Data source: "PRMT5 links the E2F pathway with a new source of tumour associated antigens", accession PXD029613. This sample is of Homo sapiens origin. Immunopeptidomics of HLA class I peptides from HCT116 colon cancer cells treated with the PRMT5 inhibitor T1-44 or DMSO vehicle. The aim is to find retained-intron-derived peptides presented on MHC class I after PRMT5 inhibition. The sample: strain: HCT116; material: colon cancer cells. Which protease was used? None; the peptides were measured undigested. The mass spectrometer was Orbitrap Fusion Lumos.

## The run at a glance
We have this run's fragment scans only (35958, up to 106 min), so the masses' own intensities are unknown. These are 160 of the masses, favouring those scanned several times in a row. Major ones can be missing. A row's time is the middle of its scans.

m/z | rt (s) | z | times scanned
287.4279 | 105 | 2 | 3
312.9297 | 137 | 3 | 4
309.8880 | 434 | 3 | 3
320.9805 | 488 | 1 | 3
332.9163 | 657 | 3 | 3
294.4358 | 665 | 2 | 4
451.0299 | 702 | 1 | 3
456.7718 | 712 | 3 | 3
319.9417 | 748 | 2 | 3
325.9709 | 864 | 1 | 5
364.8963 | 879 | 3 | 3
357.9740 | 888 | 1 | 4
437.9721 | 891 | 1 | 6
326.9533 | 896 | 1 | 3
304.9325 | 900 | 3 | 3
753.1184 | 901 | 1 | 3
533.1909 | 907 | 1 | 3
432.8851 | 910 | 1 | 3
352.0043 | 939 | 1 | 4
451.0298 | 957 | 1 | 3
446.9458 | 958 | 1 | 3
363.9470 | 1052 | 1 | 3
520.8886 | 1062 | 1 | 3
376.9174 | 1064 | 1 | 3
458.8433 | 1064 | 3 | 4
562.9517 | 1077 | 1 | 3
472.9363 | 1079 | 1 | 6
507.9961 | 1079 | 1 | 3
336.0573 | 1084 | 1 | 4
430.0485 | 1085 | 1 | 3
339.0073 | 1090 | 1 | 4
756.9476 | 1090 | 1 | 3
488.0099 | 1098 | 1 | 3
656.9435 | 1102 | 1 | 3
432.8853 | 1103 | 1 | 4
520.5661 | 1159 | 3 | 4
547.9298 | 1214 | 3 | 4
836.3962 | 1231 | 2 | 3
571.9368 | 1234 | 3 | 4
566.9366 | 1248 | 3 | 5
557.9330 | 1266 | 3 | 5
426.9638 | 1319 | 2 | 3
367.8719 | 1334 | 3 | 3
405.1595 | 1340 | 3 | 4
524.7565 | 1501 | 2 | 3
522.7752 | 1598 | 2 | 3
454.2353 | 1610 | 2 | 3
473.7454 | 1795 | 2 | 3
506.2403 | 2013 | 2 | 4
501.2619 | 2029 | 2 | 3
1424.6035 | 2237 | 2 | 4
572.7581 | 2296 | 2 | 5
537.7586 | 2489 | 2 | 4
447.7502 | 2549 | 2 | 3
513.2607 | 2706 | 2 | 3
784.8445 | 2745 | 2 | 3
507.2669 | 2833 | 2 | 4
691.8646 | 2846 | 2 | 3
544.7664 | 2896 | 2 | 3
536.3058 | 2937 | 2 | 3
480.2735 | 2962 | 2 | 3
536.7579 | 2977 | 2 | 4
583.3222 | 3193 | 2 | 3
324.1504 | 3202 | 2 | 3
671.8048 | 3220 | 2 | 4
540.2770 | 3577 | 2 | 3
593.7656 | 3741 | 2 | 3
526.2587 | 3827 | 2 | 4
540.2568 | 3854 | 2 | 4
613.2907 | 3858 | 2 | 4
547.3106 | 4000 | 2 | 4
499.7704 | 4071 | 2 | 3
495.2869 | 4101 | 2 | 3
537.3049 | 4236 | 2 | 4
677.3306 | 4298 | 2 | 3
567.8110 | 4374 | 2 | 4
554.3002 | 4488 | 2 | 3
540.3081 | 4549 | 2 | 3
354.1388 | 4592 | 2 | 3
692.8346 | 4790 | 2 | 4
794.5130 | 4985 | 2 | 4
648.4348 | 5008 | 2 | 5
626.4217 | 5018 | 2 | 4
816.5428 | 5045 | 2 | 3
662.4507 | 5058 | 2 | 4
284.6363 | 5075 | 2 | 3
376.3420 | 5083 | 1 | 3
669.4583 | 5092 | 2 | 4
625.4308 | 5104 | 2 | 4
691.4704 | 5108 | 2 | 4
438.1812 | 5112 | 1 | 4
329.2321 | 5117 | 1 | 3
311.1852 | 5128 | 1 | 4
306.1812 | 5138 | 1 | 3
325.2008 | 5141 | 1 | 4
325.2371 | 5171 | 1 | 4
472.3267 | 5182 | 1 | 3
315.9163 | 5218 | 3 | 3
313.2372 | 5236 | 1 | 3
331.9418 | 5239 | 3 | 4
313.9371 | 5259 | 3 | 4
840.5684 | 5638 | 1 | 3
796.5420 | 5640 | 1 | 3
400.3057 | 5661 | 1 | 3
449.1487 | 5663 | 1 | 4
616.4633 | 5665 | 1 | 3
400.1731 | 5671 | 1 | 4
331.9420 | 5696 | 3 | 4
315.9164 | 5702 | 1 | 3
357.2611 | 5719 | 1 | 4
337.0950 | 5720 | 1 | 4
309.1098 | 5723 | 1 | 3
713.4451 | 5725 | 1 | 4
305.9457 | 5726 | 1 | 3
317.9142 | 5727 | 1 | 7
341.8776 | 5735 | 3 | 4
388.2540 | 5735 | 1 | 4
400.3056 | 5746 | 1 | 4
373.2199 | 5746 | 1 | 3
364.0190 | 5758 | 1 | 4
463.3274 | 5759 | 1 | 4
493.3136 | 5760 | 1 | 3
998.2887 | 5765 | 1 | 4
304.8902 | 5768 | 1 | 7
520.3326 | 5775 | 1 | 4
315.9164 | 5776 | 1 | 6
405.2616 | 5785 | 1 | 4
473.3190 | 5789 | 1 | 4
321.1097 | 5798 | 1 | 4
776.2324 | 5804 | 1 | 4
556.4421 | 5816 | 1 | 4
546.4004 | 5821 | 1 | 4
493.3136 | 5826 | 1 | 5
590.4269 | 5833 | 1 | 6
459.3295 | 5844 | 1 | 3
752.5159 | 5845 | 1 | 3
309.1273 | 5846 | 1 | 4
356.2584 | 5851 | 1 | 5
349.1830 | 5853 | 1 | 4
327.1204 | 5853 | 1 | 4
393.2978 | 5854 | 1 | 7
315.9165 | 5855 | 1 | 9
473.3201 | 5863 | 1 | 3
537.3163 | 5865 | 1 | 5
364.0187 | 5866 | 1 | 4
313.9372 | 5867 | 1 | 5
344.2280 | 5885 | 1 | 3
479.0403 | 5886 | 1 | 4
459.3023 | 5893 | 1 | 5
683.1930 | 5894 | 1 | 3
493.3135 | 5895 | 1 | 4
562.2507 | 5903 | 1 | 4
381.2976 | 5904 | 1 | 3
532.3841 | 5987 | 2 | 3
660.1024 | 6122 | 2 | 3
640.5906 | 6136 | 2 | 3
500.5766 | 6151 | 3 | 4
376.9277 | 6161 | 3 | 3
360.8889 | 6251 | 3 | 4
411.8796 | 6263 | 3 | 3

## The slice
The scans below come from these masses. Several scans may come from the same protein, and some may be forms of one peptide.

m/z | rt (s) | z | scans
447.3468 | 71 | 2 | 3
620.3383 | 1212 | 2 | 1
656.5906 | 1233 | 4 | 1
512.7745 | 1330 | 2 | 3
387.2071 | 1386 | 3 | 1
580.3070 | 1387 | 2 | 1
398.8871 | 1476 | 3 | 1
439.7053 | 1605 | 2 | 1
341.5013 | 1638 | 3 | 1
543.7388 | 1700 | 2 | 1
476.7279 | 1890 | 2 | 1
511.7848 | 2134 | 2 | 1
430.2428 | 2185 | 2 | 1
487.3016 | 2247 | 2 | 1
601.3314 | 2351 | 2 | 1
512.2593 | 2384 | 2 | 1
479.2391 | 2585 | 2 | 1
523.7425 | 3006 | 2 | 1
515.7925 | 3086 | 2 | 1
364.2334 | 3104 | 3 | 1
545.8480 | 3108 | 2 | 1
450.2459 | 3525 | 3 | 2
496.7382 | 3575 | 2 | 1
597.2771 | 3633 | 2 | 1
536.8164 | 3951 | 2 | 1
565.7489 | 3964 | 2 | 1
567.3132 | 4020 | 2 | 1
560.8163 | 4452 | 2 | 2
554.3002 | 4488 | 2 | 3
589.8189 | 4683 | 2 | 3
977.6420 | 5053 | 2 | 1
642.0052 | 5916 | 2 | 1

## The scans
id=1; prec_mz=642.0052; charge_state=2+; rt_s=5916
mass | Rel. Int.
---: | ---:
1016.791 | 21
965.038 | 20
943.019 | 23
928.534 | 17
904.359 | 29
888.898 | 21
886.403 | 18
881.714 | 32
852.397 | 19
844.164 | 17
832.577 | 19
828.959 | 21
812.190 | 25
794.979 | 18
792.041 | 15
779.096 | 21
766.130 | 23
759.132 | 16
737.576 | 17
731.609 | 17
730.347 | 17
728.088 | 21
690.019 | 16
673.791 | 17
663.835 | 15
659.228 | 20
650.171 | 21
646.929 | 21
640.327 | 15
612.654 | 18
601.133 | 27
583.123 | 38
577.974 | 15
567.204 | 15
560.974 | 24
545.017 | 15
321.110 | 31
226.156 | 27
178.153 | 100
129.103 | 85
Suggested sequence: unidentified

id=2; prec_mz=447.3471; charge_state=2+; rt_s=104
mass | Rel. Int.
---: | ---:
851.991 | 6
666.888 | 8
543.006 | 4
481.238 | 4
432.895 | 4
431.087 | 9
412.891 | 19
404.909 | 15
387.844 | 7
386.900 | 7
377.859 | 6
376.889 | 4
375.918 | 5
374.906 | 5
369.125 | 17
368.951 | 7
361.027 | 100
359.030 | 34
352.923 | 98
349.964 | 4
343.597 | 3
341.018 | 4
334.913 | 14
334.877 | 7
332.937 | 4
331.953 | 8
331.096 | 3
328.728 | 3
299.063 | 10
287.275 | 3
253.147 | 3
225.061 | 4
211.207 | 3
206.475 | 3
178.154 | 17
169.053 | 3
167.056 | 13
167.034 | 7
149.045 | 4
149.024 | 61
Suggested sequence: none found

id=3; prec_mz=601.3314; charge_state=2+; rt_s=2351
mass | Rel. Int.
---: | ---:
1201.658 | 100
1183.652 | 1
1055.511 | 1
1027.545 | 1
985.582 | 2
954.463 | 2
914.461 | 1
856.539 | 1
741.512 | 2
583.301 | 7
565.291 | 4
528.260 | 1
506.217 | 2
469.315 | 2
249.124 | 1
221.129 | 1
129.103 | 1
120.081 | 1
Suggested sequence: SEEDRVVVIR
Confidence in the match: probable
Protein: Thioredoxin-like protein 4A (TXNL4A, P83876)
Marked peaks:
y6+ 741.512
y7+ 856.539
y8+ 985.582
b8+ 914.461
b9+ 1027.545
y4-NH3+ 469.315
prec+ 1201.658

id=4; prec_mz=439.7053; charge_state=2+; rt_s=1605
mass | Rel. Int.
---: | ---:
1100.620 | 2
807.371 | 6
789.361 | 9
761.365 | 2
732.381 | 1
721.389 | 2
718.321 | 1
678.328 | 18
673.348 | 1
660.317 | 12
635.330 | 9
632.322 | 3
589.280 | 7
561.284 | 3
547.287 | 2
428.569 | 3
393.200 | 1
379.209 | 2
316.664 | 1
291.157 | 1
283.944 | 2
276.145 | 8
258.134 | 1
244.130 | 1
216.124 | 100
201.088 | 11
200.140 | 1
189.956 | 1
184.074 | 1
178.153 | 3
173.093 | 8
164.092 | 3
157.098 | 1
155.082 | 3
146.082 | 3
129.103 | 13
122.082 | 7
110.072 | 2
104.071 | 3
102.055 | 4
Suggested sequence: AEMRTAEA
Confidence in the match: secure
Protein: Ubiquitin thioesterase otulin (OTULIN, Q96BN8)
Marked peaks:
y5+ 547.287
y6+ 678.328
y7+ 807.371
b2+ 201.088
b5+ 589.280
b6+ 660.317
b7+ 789.361
a2+ 173.093
a5+ 561.284
a6+ 632.322
a7+ 761.365
imm. E 102.055

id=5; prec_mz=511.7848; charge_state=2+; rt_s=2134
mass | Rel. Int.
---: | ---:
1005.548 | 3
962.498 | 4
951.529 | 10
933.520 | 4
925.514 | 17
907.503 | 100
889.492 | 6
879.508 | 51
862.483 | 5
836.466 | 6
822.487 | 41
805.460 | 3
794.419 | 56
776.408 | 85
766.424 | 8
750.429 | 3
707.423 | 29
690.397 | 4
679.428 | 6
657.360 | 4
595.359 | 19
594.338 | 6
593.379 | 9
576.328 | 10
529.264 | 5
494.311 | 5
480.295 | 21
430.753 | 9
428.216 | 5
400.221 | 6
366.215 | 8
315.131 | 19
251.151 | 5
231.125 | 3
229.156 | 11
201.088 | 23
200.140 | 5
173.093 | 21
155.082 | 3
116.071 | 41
Suggested sequence: AENITKHLP
Confidence in the match: secure
Protein: Arginine--tRNA ligase, cytoplasmic (RARS1, P54136)
Marked peaks:
y1+ 116.071
y2+ 229.156
y3+ 366.215
y4+ 494.311
y5+ 595.359
y7+ 822.487
y8+ 951.529
b2+ 201.088
b3+ 315.131
b4+ 428.216
b5+ 529.264
b6+ 657.360
b7+ 794.419
b8+ 907.503
y7-NH3+ 805.460
y8-H2O+ 933.520
b7-H2O+ 776.408
b8-H2O+ 889.492
a2+ 173.093
a4+ 400.221
a7+ 766.424
a8+ 879.508
internal-HL 251.151
internal-ITKH 480.295

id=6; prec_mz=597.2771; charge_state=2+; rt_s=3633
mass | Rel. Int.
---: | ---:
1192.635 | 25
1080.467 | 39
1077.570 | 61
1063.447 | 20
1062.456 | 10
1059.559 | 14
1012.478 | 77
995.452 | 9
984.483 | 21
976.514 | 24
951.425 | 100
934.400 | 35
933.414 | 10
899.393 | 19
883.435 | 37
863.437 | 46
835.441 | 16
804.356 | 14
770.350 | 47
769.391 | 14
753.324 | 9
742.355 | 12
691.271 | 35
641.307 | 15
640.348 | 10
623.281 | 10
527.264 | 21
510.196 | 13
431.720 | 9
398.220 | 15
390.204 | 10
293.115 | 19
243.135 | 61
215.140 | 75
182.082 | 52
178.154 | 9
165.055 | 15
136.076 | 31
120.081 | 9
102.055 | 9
Suggested sequence: LEFLHENEY
Confidence in the match: secure
Protein: Serine/threonine-protein kinase VRK3 (VRK3, Q8IV63)
Marked peaks:
y1+ 182.082
y5+ 691.271
y6+ 804.356
y7+ 951.425
y8+ 1080.467
b2+ 243.135
b3+ 390.204
b5+ 640.348
b6+ 769.391
b7+ 883.435
b8+ 1012.478
y2-H2O+ 293.115
y7-H2O+ 933.414
y7-NH3+ 934.400
y8-H2O+ 1062.456
y8-NH3+ 1063.447
b8-NH3+ 995.452
a2+ 215.140
a8+ 984.483
internal-FLH 398.220
internal-HENE 510.196
internal-EFLH 527.264
imm. E 102.055
imm. F 120.081
imm. Y 136.076

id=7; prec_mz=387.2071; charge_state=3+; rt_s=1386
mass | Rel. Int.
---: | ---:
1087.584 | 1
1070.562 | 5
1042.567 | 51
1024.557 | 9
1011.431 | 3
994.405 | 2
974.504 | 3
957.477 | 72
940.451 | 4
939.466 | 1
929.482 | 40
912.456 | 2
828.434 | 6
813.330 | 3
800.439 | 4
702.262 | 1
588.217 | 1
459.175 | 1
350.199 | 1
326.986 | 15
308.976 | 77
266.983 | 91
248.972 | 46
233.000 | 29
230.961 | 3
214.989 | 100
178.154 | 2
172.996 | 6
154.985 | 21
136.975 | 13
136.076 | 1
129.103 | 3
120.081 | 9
Suggested sequence: REKEREEIA
Confidence in the match: probable
Protein: Nuclear receptor coactivator 5 (NCOA5, Q9HCD5)
Marked peaks:
b5++ 350.199
b6+ 828.434
b7+ 957.477
b8+ 1070.562
b7-H2O+ 939.466
b7-NH3+ 940.451
a6+ 800.439
a7+ 929.482
a8+ 1042.567

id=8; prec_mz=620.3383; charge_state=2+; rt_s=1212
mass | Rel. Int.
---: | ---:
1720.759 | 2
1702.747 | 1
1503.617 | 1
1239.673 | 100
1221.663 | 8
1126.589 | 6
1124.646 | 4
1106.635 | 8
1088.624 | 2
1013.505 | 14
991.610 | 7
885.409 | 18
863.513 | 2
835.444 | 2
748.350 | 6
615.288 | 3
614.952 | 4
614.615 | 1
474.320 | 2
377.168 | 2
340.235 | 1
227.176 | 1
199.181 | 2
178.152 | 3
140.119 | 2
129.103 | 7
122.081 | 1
Suggested sequence: ILKHGAKDKDD
Confidence in the match: secure
Protein: Myosin regulatory light chain 12A (MYL12A, P19105) (or a close relative)
Marked peaks:
y3+ 377.168
y7+ 748.350
y8+ 885.409
y9+ 1013.505
y10+ 1126.589
b2+ 227.176
b8+ 863.513
b9+ 991.610
b10+ 1106.635
b4-H2O+ 474.320
b10-H2O+ 1088.624
a2+ 199.181
prec+ 1239.673

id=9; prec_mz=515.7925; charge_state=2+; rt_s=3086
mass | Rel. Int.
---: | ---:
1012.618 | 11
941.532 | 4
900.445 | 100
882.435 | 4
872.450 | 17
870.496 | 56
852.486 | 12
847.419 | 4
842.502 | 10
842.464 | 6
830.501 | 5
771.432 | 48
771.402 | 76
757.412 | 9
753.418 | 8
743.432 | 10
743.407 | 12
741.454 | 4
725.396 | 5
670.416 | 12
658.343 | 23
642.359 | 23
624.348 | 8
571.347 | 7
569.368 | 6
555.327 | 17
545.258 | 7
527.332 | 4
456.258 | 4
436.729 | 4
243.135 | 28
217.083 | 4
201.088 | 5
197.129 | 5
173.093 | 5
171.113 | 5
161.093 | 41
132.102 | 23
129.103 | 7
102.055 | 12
Suggested sequence: AETKDLLVAA
Confidence in the match: secure
Protein: Protein ELYS (AHCTF1, Q8WYP5)
Marked peaks:
y2+ 161.093
y8+ 830.501
b2+ 201.088
b5+ 545.258
b6+ 658.343
b7+ 771.432
b8+ 870.496
b9+ 941.532
b7-H2O+ 753.418
b8-H2O+ 852.486
a2+ 173.093
a7+ 743.432
a8+ 842.502
imm. E 102.055

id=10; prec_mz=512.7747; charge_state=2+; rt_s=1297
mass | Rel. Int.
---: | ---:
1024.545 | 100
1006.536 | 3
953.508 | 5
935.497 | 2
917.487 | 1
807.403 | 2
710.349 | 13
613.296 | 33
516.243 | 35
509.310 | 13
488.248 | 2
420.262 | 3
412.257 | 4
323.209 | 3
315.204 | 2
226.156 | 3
Suggested sequence: RETEPPPKA
Confidence in the match: secure
Protein: DNA ligase 1 (LIG1, P18858)
Marked peaks:
y3+ 315.204
y4+ 412.257
y5+ 509.310
b4+ 516.243
b5+ 613.296
b6+ 710.349
b7+ 807.403
b8+ 935.497
b8-H2O+ 917.487
a4+ 488.248
prec+ 1024.545
internal-PK 226.156
internal-PPK 323.209
internal-PPPK 420.262

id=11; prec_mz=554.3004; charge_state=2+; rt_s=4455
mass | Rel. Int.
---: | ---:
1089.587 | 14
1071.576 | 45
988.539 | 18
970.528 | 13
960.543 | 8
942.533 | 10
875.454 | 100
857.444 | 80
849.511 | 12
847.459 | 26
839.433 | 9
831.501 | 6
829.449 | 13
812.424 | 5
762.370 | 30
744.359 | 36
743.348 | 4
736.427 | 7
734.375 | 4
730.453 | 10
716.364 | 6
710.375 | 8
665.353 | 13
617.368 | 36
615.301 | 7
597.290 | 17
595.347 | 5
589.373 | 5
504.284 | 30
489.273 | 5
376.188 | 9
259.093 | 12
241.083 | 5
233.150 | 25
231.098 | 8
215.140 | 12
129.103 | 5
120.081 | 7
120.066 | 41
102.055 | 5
Suggested sequence: EEIKDFLLT
Confidence in the match: secure
Protein: Large ribosomal subunit protein eL38 (RPL38, P63173)
Marked peaks:
y1+ 120.066
y2+ 233.150
y6+ 736.427
y7+ 849.511
b2+ 259.093
b5+ 615.301
b6+ 762.370
b7+ 875.454
b8+ 988.539
y2-H2O+ 215.140
y7-H2O+ 831.501
y8-H2O+ 960.543
b2-H2O+ 241.083
b5-H2O+ 597.290
b6-H2O+ 744.359
b7-H2O+ 857.444
b8-H2O+ 970.528
a1+ 102.055
a2+ 231.098
a6+ 734.375
a7+ 847.459
internal-DFL 376.188
internal-DFLL 489.273
internal-IKDF 504.284
imm. F 120.081

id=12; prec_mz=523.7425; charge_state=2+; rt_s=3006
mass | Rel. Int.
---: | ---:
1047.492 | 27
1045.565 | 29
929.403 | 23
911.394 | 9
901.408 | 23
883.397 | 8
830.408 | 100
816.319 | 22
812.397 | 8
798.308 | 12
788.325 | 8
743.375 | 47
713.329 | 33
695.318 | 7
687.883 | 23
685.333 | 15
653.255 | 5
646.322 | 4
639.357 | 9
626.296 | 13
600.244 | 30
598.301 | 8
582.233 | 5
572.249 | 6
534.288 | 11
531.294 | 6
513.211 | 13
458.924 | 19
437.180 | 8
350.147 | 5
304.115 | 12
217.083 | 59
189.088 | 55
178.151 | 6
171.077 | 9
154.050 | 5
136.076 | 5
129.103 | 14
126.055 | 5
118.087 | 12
Suggested sequence: SESPDHYLV
Confidence in the match: secure
Protein: Fatty acid synthase (FASN, P49327)
Marked peaks:
y1+ 118.087
y4+ 531.294
y5+ 646.322
y6+ 743.375
y7+ 830.408
b2+ 217.083
b3+ 304.115
b6+ 653.255
b7+ 816.319
b8+ 929.403
y7-H2O+ 812.397
b7-H2O+ 798.308
b8-H2O+ 911.394
a2+ 189.088
a7+ 788.325
a8+ 901.408
internal-PDH 350.147
internal-SPDH 437.180
internal-PDHY 513.211
internal-PDHYL 626.296
imm. Y 136.076

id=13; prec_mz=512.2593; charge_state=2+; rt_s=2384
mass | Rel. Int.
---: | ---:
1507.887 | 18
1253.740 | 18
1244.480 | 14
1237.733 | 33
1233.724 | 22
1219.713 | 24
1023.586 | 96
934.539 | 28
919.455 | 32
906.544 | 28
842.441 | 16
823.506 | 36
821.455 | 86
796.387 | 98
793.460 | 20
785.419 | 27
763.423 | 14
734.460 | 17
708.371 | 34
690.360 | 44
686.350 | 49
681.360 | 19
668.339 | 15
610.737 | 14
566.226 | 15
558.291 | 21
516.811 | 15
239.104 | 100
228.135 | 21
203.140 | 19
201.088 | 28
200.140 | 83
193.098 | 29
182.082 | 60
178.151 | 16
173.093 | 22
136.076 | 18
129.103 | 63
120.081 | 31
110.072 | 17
Suggested sequence: NLDKNTVGY
Confidence in the match: secure
Protein: DnaJ homolog subfamily C member 11 (DNAJC11, Q9NVH1)
Marked peaks:
y1+ 182.082
y2+ 239.104
y6+ 681.360
y7+ 796.387
b2+ 228.135
b6+ 686.350
b7+ 785.419
b8+ 842.441
b6-H2O+ 668.339
a2+ 200.140
imm. Y 136.076

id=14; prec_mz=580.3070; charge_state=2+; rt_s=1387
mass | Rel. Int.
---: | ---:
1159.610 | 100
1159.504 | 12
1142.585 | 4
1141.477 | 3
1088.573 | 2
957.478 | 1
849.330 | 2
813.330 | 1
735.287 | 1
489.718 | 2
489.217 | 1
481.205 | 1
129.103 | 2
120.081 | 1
Suggested sequence: REKEREEIA
Confidence in the match: uncertain
Not ruled out: AQVRNSATEAL - outside chance
More than one peptide fits the precursor and some of the fragments.
Protein: Nuclear receptor coactivator 5 (NCOA5, Q9HCD5), if the peptide is right
Marked peaks under the best match:
b7+ 957.478
prec+ 1159.610

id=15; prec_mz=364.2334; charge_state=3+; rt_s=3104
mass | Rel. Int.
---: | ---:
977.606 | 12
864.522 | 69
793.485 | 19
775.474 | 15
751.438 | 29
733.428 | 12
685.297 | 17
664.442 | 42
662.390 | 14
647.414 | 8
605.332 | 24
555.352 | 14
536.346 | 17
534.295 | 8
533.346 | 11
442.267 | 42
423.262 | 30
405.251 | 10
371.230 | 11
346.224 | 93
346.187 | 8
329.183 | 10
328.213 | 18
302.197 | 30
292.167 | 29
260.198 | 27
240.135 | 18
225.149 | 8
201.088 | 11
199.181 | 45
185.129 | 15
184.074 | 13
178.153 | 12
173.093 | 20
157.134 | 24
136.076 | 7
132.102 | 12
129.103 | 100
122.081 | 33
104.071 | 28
Suggested sequence: LLAEKIYKI
Confidence in the match: secure
Protein: Histone acetyltransferase p300 (EP300, Q09472) (or a close relative)
Marked peaks:
y1+ 132.102
y2+ 260.198
y3+ 423.262
y4+ 536.346
y5+ 664.442
y6+ 793.485
y7+ 864.522
y8+ 977.606
b5+ 555.352
y3-H2O+ 405.251
y5-NH3+ 647.414
y6-H2O+ 775.474
a2+ 199.181
internal-AEK 329.183
internal-EKI 371.230
internal-LAEK 442.267
internal-KIYK 533.346
internal-EKIY 534.295
imm. Y 136.076

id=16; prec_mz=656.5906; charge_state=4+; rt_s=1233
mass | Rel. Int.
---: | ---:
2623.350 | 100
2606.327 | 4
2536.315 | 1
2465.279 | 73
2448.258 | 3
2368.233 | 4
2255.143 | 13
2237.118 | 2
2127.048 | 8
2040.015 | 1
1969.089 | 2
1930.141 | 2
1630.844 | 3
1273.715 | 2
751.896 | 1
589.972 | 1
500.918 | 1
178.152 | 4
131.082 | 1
Suggested sequence: SAPLKSSGQHQNDKGKNVRQRNSS
Confidence in the match: probable
Protein: Basigin (BSG, P35613)
Marked peaks:
y11+ 1273.715
y13++ 751.896
y14+ 1630.844
y15+++ 589.972
y18+ 2040.015
y19+ 2127.048
y20+ 2255.143
y21+ 2368.233
y22+ 2465.279
y23+ 2536.315
y20-H2O+ 2237.118
y22-NH3+ 2448.258
a2+ 131.082
prec+ 2623.350

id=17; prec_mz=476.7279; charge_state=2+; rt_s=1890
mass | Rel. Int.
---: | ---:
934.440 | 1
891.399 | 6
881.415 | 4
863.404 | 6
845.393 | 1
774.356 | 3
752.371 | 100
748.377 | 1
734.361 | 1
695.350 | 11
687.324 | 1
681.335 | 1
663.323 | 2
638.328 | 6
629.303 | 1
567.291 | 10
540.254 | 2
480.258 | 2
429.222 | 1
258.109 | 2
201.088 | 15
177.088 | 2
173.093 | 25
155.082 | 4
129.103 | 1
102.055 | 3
Suggested sequence: AEGGASRFSA
Confidence in the match: secure
Protein: Eukaryotic translation initiation factor 4 gamma 2 (EIF4G2, P78344)
Marked peaks:
y2+ 177.088
y4+ 480.258
y5+ 567.291
y6+ 638.328
y7+ 695.350
y8+ 752.371
y9+ 881.415
b2+ 201.088
b3+ 258.109
b7+ 629.303
b9+ 863.404
y8-H2O+ 734.361
b9-H2O+ 845.393
a2+ 173.093
imm. E 102.055

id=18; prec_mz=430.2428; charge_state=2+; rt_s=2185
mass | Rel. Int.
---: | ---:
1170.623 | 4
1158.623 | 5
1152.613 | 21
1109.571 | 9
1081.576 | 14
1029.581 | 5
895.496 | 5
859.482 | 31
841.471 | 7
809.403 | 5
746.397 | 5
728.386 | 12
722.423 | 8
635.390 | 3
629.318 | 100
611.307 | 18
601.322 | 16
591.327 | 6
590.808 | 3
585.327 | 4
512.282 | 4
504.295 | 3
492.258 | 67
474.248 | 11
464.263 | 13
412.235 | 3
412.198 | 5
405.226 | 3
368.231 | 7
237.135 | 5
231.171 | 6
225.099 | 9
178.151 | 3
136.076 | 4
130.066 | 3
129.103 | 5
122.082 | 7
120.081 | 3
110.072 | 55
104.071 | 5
Suggested sequence: HSGPIHVL
Confidence in the match: secure
Protein: Transcription factor E2F5 (E2F5, Q15329)
Marked peaks:
y2+ 231.171
y3+ 368.231
y6+ 635.390
y7+ 722.423
b2+ 225.099
b5+ 492.258
b6+ 629.318
b7+ 728.386
b5-H2O+ 474.248
b6-H2O+ 611.307
a5+ 464.263
a6+ 601.322
prec+ 859.482
internal-HV 237.135
internal-GPIH 405.226
imm. H 110.072

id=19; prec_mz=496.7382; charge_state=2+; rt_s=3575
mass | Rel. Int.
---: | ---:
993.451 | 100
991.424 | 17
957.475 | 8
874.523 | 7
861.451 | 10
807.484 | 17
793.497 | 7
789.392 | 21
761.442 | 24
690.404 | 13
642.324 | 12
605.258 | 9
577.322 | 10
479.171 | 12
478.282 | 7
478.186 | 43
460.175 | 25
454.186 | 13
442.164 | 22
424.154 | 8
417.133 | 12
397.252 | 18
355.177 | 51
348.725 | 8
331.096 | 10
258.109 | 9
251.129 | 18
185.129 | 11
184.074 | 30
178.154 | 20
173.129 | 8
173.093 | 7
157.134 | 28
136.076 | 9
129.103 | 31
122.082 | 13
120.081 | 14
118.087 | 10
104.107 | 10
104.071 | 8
Suggested sequence: AEQEFLANA
Confidence in the match: probable
Protein: 18S rRNA aminocarboxypropyltransferase (TSR3, Q9UJK0)
Marked peaks:
b5+ 605.258
b7+ 789.392
y3-NH3+ 258.109
a2+ 173.093
imm. F 120.081

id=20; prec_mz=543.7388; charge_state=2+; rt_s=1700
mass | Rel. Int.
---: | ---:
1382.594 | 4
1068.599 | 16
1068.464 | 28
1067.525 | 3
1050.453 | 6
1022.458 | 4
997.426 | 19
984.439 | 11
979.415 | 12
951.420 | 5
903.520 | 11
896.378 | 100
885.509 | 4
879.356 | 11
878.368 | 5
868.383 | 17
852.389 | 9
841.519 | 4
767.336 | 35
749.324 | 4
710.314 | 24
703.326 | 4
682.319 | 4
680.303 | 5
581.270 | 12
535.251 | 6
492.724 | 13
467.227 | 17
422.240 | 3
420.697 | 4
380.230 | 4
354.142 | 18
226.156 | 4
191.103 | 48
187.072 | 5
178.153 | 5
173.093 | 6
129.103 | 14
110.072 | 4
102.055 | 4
Suggested sequence: SEHINEGETA
Confidence in the match: secure
Protein: Basigin (BSG, P35613)
Marked peaks:
y2+ 191.103
b3+ 354.142
b4+ 467.227
b5+ 581.270
b6+ 710.314
b7+ 767.336
b8+ 896.378
b9+ 997.426
y2-H2O+ 173.093
y8-H2O+ 852.389
b7-H2O+ 749.324
b8-H2O+ 878.368
b8-NH3+ 879.356
b9-H2O+ 979.415
a6+ 682.319
a8+ 868.383
internal-EG 187.072
imm. E 102.055
imm. H 110.072

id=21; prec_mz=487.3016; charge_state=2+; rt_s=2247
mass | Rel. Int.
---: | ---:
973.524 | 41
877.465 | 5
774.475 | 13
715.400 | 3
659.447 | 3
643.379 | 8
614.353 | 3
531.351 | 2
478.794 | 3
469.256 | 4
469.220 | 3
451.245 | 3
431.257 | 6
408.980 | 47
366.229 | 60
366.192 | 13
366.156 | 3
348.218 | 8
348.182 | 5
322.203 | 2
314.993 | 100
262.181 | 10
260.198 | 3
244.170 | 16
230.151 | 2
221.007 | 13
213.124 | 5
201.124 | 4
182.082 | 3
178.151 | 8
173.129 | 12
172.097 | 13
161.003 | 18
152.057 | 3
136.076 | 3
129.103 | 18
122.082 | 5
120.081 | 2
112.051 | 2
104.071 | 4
Suggested sequence: no reliable match

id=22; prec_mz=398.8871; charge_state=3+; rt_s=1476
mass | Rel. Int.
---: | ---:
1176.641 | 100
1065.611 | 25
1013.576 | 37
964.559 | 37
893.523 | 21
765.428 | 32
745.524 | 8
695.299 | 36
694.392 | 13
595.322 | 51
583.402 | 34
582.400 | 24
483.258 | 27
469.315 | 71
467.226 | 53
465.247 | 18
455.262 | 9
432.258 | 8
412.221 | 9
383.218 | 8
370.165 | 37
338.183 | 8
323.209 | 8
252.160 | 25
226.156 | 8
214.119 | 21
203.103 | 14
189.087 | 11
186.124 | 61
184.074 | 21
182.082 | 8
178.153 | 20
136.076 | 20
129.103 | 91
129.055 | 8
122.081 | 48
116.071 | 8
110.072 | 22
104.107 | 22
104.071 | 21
Suggested sequence: ETAKAVKERY
Confidence in the match: secure
Protein: Actin-related protein 3 (ACTR3, P61158)
Marked peaks:
y1+ 182.082
y2+ 338.183
y3+ 467.226
y4+ 595.322
y5+ 694.392
y6+ 765.428
y6++ 383.218
y7+ 893.523
y8+ 964.559
y9+ 1065.611
b9+ 1013.576
b4-H2O+ 412.221
b5-H2O+ 483.258
a2+ 203.103
imm. Y 136.076

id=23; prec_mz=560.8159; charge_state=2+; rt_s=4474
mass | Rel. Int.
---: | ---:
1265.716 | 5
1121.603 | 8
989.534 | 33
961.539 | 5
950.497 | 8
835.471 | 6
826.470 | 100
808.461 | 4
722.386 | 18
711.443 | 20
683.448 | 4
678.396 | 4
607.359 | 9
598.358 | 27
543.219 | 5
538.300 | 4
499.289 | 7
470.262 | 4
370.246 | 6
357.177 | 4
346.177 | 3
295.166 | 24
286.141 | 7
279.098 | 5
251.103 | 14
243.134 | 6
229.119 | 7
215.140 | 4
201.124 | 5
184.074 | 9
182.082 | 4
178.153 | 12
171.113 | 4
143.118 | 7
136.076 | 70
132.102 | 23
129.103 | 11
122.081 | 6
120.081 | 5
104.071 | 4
Suggested sequence: KLQEVLDYL
Confidence in the match: secure
Protein: NEDD8-activating enzyme E1 catalytic subunit (UBA3, Q8TBC4)
Marked peaks:
y1+ 132.102
y2+ 295.166
b3+ 370.246
b4+ 499.289
b5+ 598.358
b6+ 711.443
b7+ 826.470
b8+ 989.534
b7-H2O+ 808.461
a6+ 683.448
a8+ 961.539
internal-EV-CO 201.124
internal-EV 229.119
internal-DY-CO 251.103
internal-DY 279.098
internal-QEV 357.177
internal-LQEV 470.262
imm. Y 136.076

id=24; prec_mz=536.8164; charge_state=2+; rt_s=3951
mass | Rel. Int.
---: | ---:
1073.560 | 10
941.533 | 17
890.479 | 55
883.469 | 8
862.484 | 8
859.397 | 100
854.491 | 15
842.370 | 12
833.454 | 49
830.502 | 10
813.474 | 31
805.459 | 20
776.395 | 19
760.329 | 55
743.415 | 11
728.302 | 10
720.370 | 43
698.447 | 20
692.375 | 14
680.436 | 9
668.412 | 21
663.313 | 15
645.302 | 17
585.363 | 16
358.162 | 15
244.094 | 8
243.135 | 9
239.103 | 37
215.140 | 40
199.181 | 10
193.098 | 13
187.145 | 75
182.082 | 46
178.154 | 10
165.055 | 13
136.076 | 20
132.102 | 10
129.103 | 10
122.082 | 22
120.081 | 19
Suggested sequence: KLLETIDQL
Confidence in the match: probable
Protein: Alpha-actinin-1 (ACTN1, P12814) (or a close relative)
Marked peaks:
y1+ 132.102
b5+ 585.363
b6+ 698.447
b7+ 813.474
b8+ 941.533
y2-NH3+ 243.135
y3-NH3+ 358.162
b6-H2O+ 680.436

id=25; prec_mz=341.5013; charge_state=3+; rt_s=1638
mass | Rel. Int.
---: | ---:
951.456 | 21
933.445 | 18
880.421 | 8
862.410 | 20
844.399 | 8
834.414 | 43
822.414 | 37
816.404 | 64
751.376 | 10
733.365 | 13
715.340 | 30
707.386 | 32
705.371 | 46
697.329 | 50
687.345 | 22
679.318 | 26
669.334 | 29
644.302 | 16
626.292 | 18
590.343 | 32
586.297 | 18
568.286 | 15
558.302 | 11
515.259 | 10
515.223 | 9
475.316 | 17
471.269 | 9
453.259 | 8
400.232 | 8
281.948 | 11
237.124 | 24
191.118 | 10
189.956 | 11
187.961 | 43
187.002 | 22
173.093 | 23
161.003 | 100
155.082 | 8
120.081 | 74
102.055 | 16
Suggested sequence: AEDDRKAFA
Confidence in the match: secure
Protein: Uncharacterized protein KIAA1671 (KIAA1671, Q9BY89)
Marked peaks:
y2+ 237.124
y6+ 707.386
y7+ 822.414
y8+ 951.456
b6+ 715.340
b8+ 933.445
b6-H2O+ 697.329
a2+ 173.093
a6+ 687.345
internal-DRK 400.232
internal-DRKA 471.269
internal-DDRK 515.259
imm. E 102.055
imm. F 120.081

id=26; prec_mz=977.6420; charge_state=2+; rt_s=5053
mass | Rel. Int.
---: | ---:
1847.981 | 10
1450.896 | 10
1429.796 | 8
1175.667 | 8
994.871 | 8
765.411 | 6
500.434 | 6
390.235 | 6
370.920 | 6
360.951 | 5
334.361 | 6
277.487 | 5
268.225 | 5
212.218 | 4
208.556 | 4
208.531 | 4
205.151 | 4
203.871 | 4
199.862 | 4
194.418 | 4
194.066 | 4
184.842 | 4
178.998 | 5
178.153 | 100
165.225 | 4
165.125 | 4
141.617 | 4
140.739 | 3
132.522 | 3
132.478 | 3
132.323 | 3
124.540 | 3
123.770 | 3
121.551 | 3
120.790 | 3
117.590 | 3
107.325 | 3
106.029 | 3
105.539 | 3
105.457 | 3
Suggested sequence: not identified

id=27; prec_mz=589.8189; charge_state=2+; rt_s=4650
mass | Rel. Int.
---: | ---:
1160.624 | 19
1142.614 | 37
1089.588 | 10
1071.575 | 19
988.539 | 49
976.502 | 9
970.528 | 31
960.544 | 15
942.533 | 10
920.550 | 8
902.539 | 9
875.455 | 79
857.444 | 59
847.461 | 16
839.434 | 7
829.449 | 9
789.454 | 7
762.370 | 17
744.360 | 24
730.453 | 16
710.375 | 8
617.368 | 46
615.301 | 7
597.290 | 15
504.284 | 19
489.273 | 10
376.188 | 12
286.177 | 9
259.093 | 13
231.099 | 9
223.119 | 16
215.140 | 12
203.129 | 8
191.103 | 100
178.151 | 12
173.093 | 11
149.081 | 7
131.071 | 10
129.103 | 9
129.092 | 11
Against scan 11, this peptide measures about 71.04 Da heavier. Recurring here: scan 11's b2+, b5+, b6+, b7+ and b8+. Shifted by that mass: scan 11's y1+ to 191.103 (y2+ here), y7+ to 920.550 (y8+ here).
Suggested sequence: EEIKDFLLTA
Confidence in the match: secure
Protein: Large ribosomal subunit protein eL38 (RPL38, P63173)
Marked peaks:
y2+ 191.103
y8+ 920.550
b2+ 259.093
b5+ 615.301
b6+ 762.370
b7+ 875.455
b8+ 988.539
b9+ 1089.588
y2-H2O+ 173.093
y3-H2O+ 286.177
y7-H2O+ 789.454
y8-H2O+ 902.539
b5-H2O+ 597.290
b6-H2O+ 744.360
b7-H2O+ 857.444
b8-H2O+ 970.528
b9-H2O+ 1071.575
a2+ 231.099
a7+ 847.461
a8+ 960.544
internal-LT 215.140
internal-DFL 376.188
internal-DFLL 489.273
internal-IKDF 504.284

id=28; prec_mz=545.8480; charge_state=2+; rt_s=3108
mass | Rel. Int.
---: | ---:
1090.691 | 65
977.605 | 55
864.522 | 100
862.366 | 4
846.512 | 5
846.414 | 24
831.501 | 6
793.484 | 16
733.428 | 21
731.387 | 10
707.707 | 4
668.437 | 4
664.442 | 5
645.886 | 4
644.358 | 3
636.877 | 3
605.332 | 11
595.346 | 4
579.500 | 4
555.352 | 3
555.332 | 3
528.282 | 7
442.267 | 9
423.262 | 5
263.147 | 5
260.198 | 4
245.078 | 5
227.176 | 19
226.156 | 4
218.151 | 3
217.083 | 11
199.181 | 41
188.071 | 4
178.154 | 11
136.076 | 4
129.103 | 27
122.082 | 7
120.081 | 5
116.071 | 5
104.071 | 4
Same neutral mass as scan 15, at another charge and at about the same time. Shared peaks include that scan's b5+, y2+, y3+, y5+, y6+, y7+ and y8+.
Suggested sequence: LLAEKIYKI
Confidence in the match: secure
Protein: Histone acetyltransferase p300 (EP300, Q09472) (or a close relative)
Marked peaks:
y2+ 260.198
y3+ 423.262
y5+ 664.442
y6+ 793.484
y7+ 864.522
y8+ 977.605
b2+ 227.176
b5+ 555.352
b6+ 668.437
b7+ 831.501
y7-H2O+ 846.512
a2+ 199.181
prec+ 1090.691
internal-LAEK 442.267
imm. Y 136.076

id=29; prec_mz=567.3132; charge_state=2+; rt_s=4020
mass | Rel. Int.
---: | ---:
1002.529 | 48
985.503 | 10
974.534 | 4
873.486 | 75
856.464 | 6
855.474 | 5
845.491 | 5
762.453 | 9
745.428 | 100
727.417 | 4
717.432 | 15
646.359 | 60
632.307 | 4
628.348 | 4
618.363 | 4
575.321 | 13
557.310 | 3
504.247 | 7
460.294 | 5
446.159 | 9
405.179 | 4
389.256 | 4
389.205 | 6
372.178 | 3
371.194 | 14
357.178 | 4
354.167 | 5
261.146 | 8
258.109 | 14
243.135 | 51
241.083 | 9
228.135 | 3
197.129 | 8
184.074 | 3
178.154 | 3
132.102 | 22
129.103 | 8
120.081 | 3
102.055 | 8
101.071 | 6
Suggested sequence: KLFADAVQEL
Confidence in the match: secure
Protein: DNA replication licensing factor MCM7 (MCM7, P33993)
Marked peaks:
y1+ 132.102
y2+ 261.146
y3+ 389.205
b3+ 389.256
b4+ 460.294
b5+ 575.321
b6+ 646.359
b7+ 745.428
b8+ 873.486
b9+ 1002.529
y2-H2O+ 243.135
y3-H2O+ 371.194
y3-NH3+ 372.178
b5-H2O+ 557.310
b6-H2O+ 628.348
b7-H2O+ 727.417
b8-H2O+ 855.474
b8-NH3+ 856.464
b9-NH3+ 985.503
a6+ 618.363
a7+ 717.432
a8+ 845.491
a9+ 974.534
internal-VQ 228.135
internal-QE 258.109
internal-VQE 357.178
internal-FADA 405.179
imm. Q 101.071
imm. E 102.055
imm. F 120.081

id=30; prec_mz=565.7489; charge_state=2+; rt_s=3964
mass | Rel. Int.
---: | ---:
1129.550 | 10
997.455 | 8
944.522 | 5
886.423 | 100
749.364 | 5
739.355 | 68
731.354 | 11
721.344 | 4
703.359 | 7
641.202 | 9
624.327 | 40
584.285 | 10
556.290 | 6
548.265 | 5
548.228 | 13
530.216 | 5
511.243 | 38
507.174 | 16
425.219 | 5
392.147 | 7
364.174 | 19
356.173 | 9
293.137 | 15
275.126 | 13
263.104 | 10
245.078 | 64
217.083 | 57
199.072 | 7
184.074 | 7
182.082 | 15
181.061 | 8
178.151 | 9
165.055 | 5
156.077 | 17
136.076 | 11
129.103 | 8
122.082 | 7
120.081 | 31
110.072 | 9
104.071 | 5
Suggested sequence: DEFDLFAHH
Confidence in the match: secure
Protein: Origin recognition complex subunit 4 (ORC4, O43929)
Marked peaks:
y1+ 156.077
y2+ 293.137
y3+ 364.174
y4+ 511.243
y5+ 624.327
y6+ 739.355
y7+ 886.423
b2+ 245.078
b3+ 392.147
b4+ 507.174
y2-H2O+ 275.126
y6-H2O+ 721.344
y8-H2O+ 997.455
a2+ 217.083
internal-FD 263.104
internal-FAH 356.173
imm. H 110.072
imm. F 120.081

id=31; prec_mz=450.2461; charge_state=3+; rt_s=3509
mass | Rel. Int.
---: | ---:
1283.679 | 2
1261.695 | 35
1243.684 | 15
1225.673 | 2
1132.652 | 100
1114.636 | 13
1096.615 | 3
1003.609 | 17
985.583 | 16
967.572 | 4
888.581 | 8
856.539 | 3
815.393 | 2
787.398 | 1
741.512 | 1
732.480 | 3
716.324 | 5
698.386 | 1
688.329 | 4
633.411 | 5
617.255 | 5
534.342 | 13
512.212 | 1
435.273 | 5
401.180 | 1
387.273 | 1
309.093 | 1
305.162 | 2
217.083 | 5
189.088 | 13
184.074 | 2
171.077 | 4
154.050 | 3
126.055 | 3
Relative to scan 3, this peptide measures about 147.07 Da heavier. Shifted by that mass: that scan's y6+ to 888.581 (y7+ here), y7+ to 1003.609 (y8+ here), y8+ to 1132.652 (y9+ here).
Suggested sequence: SEEDRVVVIRF
Confidence in the match: secure
Protein: Thioredoxin-like protein 4A (TXNL4A, P83876)
Marked peaks:
y3+ 435.273
y4+ 534.342
y5+ 633.411
y6+ 732.480
y7+ 888.581
y8+ 1003.609
y9+ 1132.652
y10+ 1261.695
b2+ 217.083
b5+ 617.255
b6+ 716.324
b7+ 815.393
y2-NH3+ 305.162
y9-H2O+ 1114.636
y10-H2O+ 1243.684
a2+ 189.088
a6+ 688.329
a7+ 787.398
internal-EDR 401.180

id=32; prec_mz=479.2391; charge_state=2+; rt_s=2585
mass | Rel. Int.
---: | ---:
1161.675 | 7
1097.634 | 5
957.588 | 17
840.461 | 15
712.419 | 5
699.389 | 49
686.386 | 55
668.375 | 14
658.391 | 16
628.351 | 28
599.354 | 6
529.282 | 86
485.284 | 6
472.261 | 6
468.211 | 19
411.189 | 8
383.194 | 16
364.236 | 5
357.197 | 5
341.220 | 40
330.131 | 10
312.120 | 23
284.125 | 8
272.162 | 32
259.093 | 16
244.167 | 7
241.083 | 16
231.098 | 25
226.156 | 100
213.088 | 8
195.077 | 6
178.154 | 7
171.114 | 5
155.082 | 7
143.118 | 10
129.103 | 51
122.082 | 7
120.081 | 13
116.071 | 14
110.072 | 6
Suggested sequence: EEAVGMPKP
Confidence in the match: secure
Protein: Rho guanine nucleotide exchange factor 40 (ARHGEF40, Q8TER5)
Marked peaks:
y1+ 116.071
y2+ 244.167
y3+ 341.220
y4+ 472.261
y5+ 529.282
y6+ 628.351
y7+ 699.389
b2+ 259.093
b3+ 330.131
y2-H2O+ 226.156
b2-H2O+ 241.083
b3-H2O+ 312.120
b4-H2O+ 411.189
b5-H2O+ 468.211
a2+ 231.098
internal-AV-CO 143.118
internal-AV 171.114
internal-MPK 357.197

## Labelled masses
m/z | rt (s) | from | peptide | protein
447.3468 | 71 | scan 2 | unlabelled | -
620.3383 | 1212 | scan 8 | ILKHGAKDKDD | MYL12A (or a close relative)
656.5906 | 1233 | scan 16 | SAPLKSSGQHQNDKGKNVRQRNSS | BSG
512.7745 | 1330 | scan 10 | RETEPPPKA | LIG1
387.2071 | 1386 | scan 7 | REKEREEIA | NCOA5
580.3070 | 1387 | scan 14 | REKEREEIA (uncertain) | NCOA5, if the peptide is right
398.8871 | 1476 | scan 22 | ETAKAVKERY | ACTR3
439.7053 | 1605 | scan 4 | AEMRTAEA | OTULIN
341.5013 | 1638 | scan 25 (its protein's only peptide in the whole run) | AEDDRKAFA | KIAA1671 (rests on one peptide)
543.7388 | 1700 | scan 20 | SEHINEGETA | BSG
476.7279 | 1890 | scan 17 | AEGGASRFSA | EIF4G2
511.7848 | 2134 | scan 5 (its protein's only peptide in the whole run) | AENITKHLP | RARS1 (rests on one peptide)
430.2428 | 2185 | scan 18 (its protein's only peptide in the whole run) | HSGPIHVL | E2F5 (rests on one peptide)
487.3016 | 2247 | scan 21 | unlabelled | -
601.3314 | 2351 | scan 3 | SEEDRVVVIR | TXNL4A
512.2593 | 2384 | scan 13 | NLDKNTVGY | DNAJC11
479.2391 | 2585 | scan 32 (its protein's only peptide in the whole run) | EEAVGMPKP | ARHGEF40 (rests on one peptide)
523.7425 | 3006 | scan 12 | SESPDHYLV | FASN
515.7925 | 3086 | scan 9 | AETKDLLVAA | AHCTF1
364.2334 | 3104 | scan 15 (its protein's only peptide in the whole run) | LLAEKIYKI | EP300 (or a close relative) (rests on one peptide)
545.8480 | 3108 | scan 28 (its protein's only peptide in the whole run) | LLAEKIYKI | EP300 (or a close relative) (rests on one peptide)
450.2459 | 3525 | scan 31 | SEEDRVVVIRF | TXNL4A
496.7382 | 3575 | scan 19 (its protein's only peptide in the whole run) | AEQEFLANA | TSR3 (rests on one peptide)
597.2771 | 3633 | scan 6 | LEFLHENEY | VRK3
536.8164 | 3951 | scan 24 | KLLETIDQL | ACTN1 (or a close relative)
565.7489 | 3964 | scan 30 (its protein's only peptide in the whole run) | DEFDLFAHH | ORC4 (rests on one peptide)
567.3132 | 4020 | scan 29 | KLFADAVQEL | MCM7
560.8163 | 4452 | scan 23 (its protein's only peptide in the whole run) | KLQEVLDYL | UBA3 (rests on one peptide)
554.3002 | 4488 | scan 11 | EEIKDFLLT | RPL38
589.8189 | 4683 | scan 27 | EEIKDFLLTA | RPL38
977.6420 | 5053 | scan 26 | unlabelled | -
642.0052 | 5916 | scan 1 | unlabelled | -

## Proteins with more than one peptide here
- Scans 3 and 31: 2 peptides of Thioredoxin-like protein 4A (TXNL4A, P83876). These scans cover residues 20-30 of its 142 residues.
- Scans 11 and 27: 2 peptides of Large ribosomal subunit protein eL38 (RPL38, P63173). These scans cover residues 6-15 of its 70 residues.
- Scans 16 and 20: 2 peptides of Basigin (BSG, P35613). These scans cover residues 229-238 and 362-385 of its 385 residues.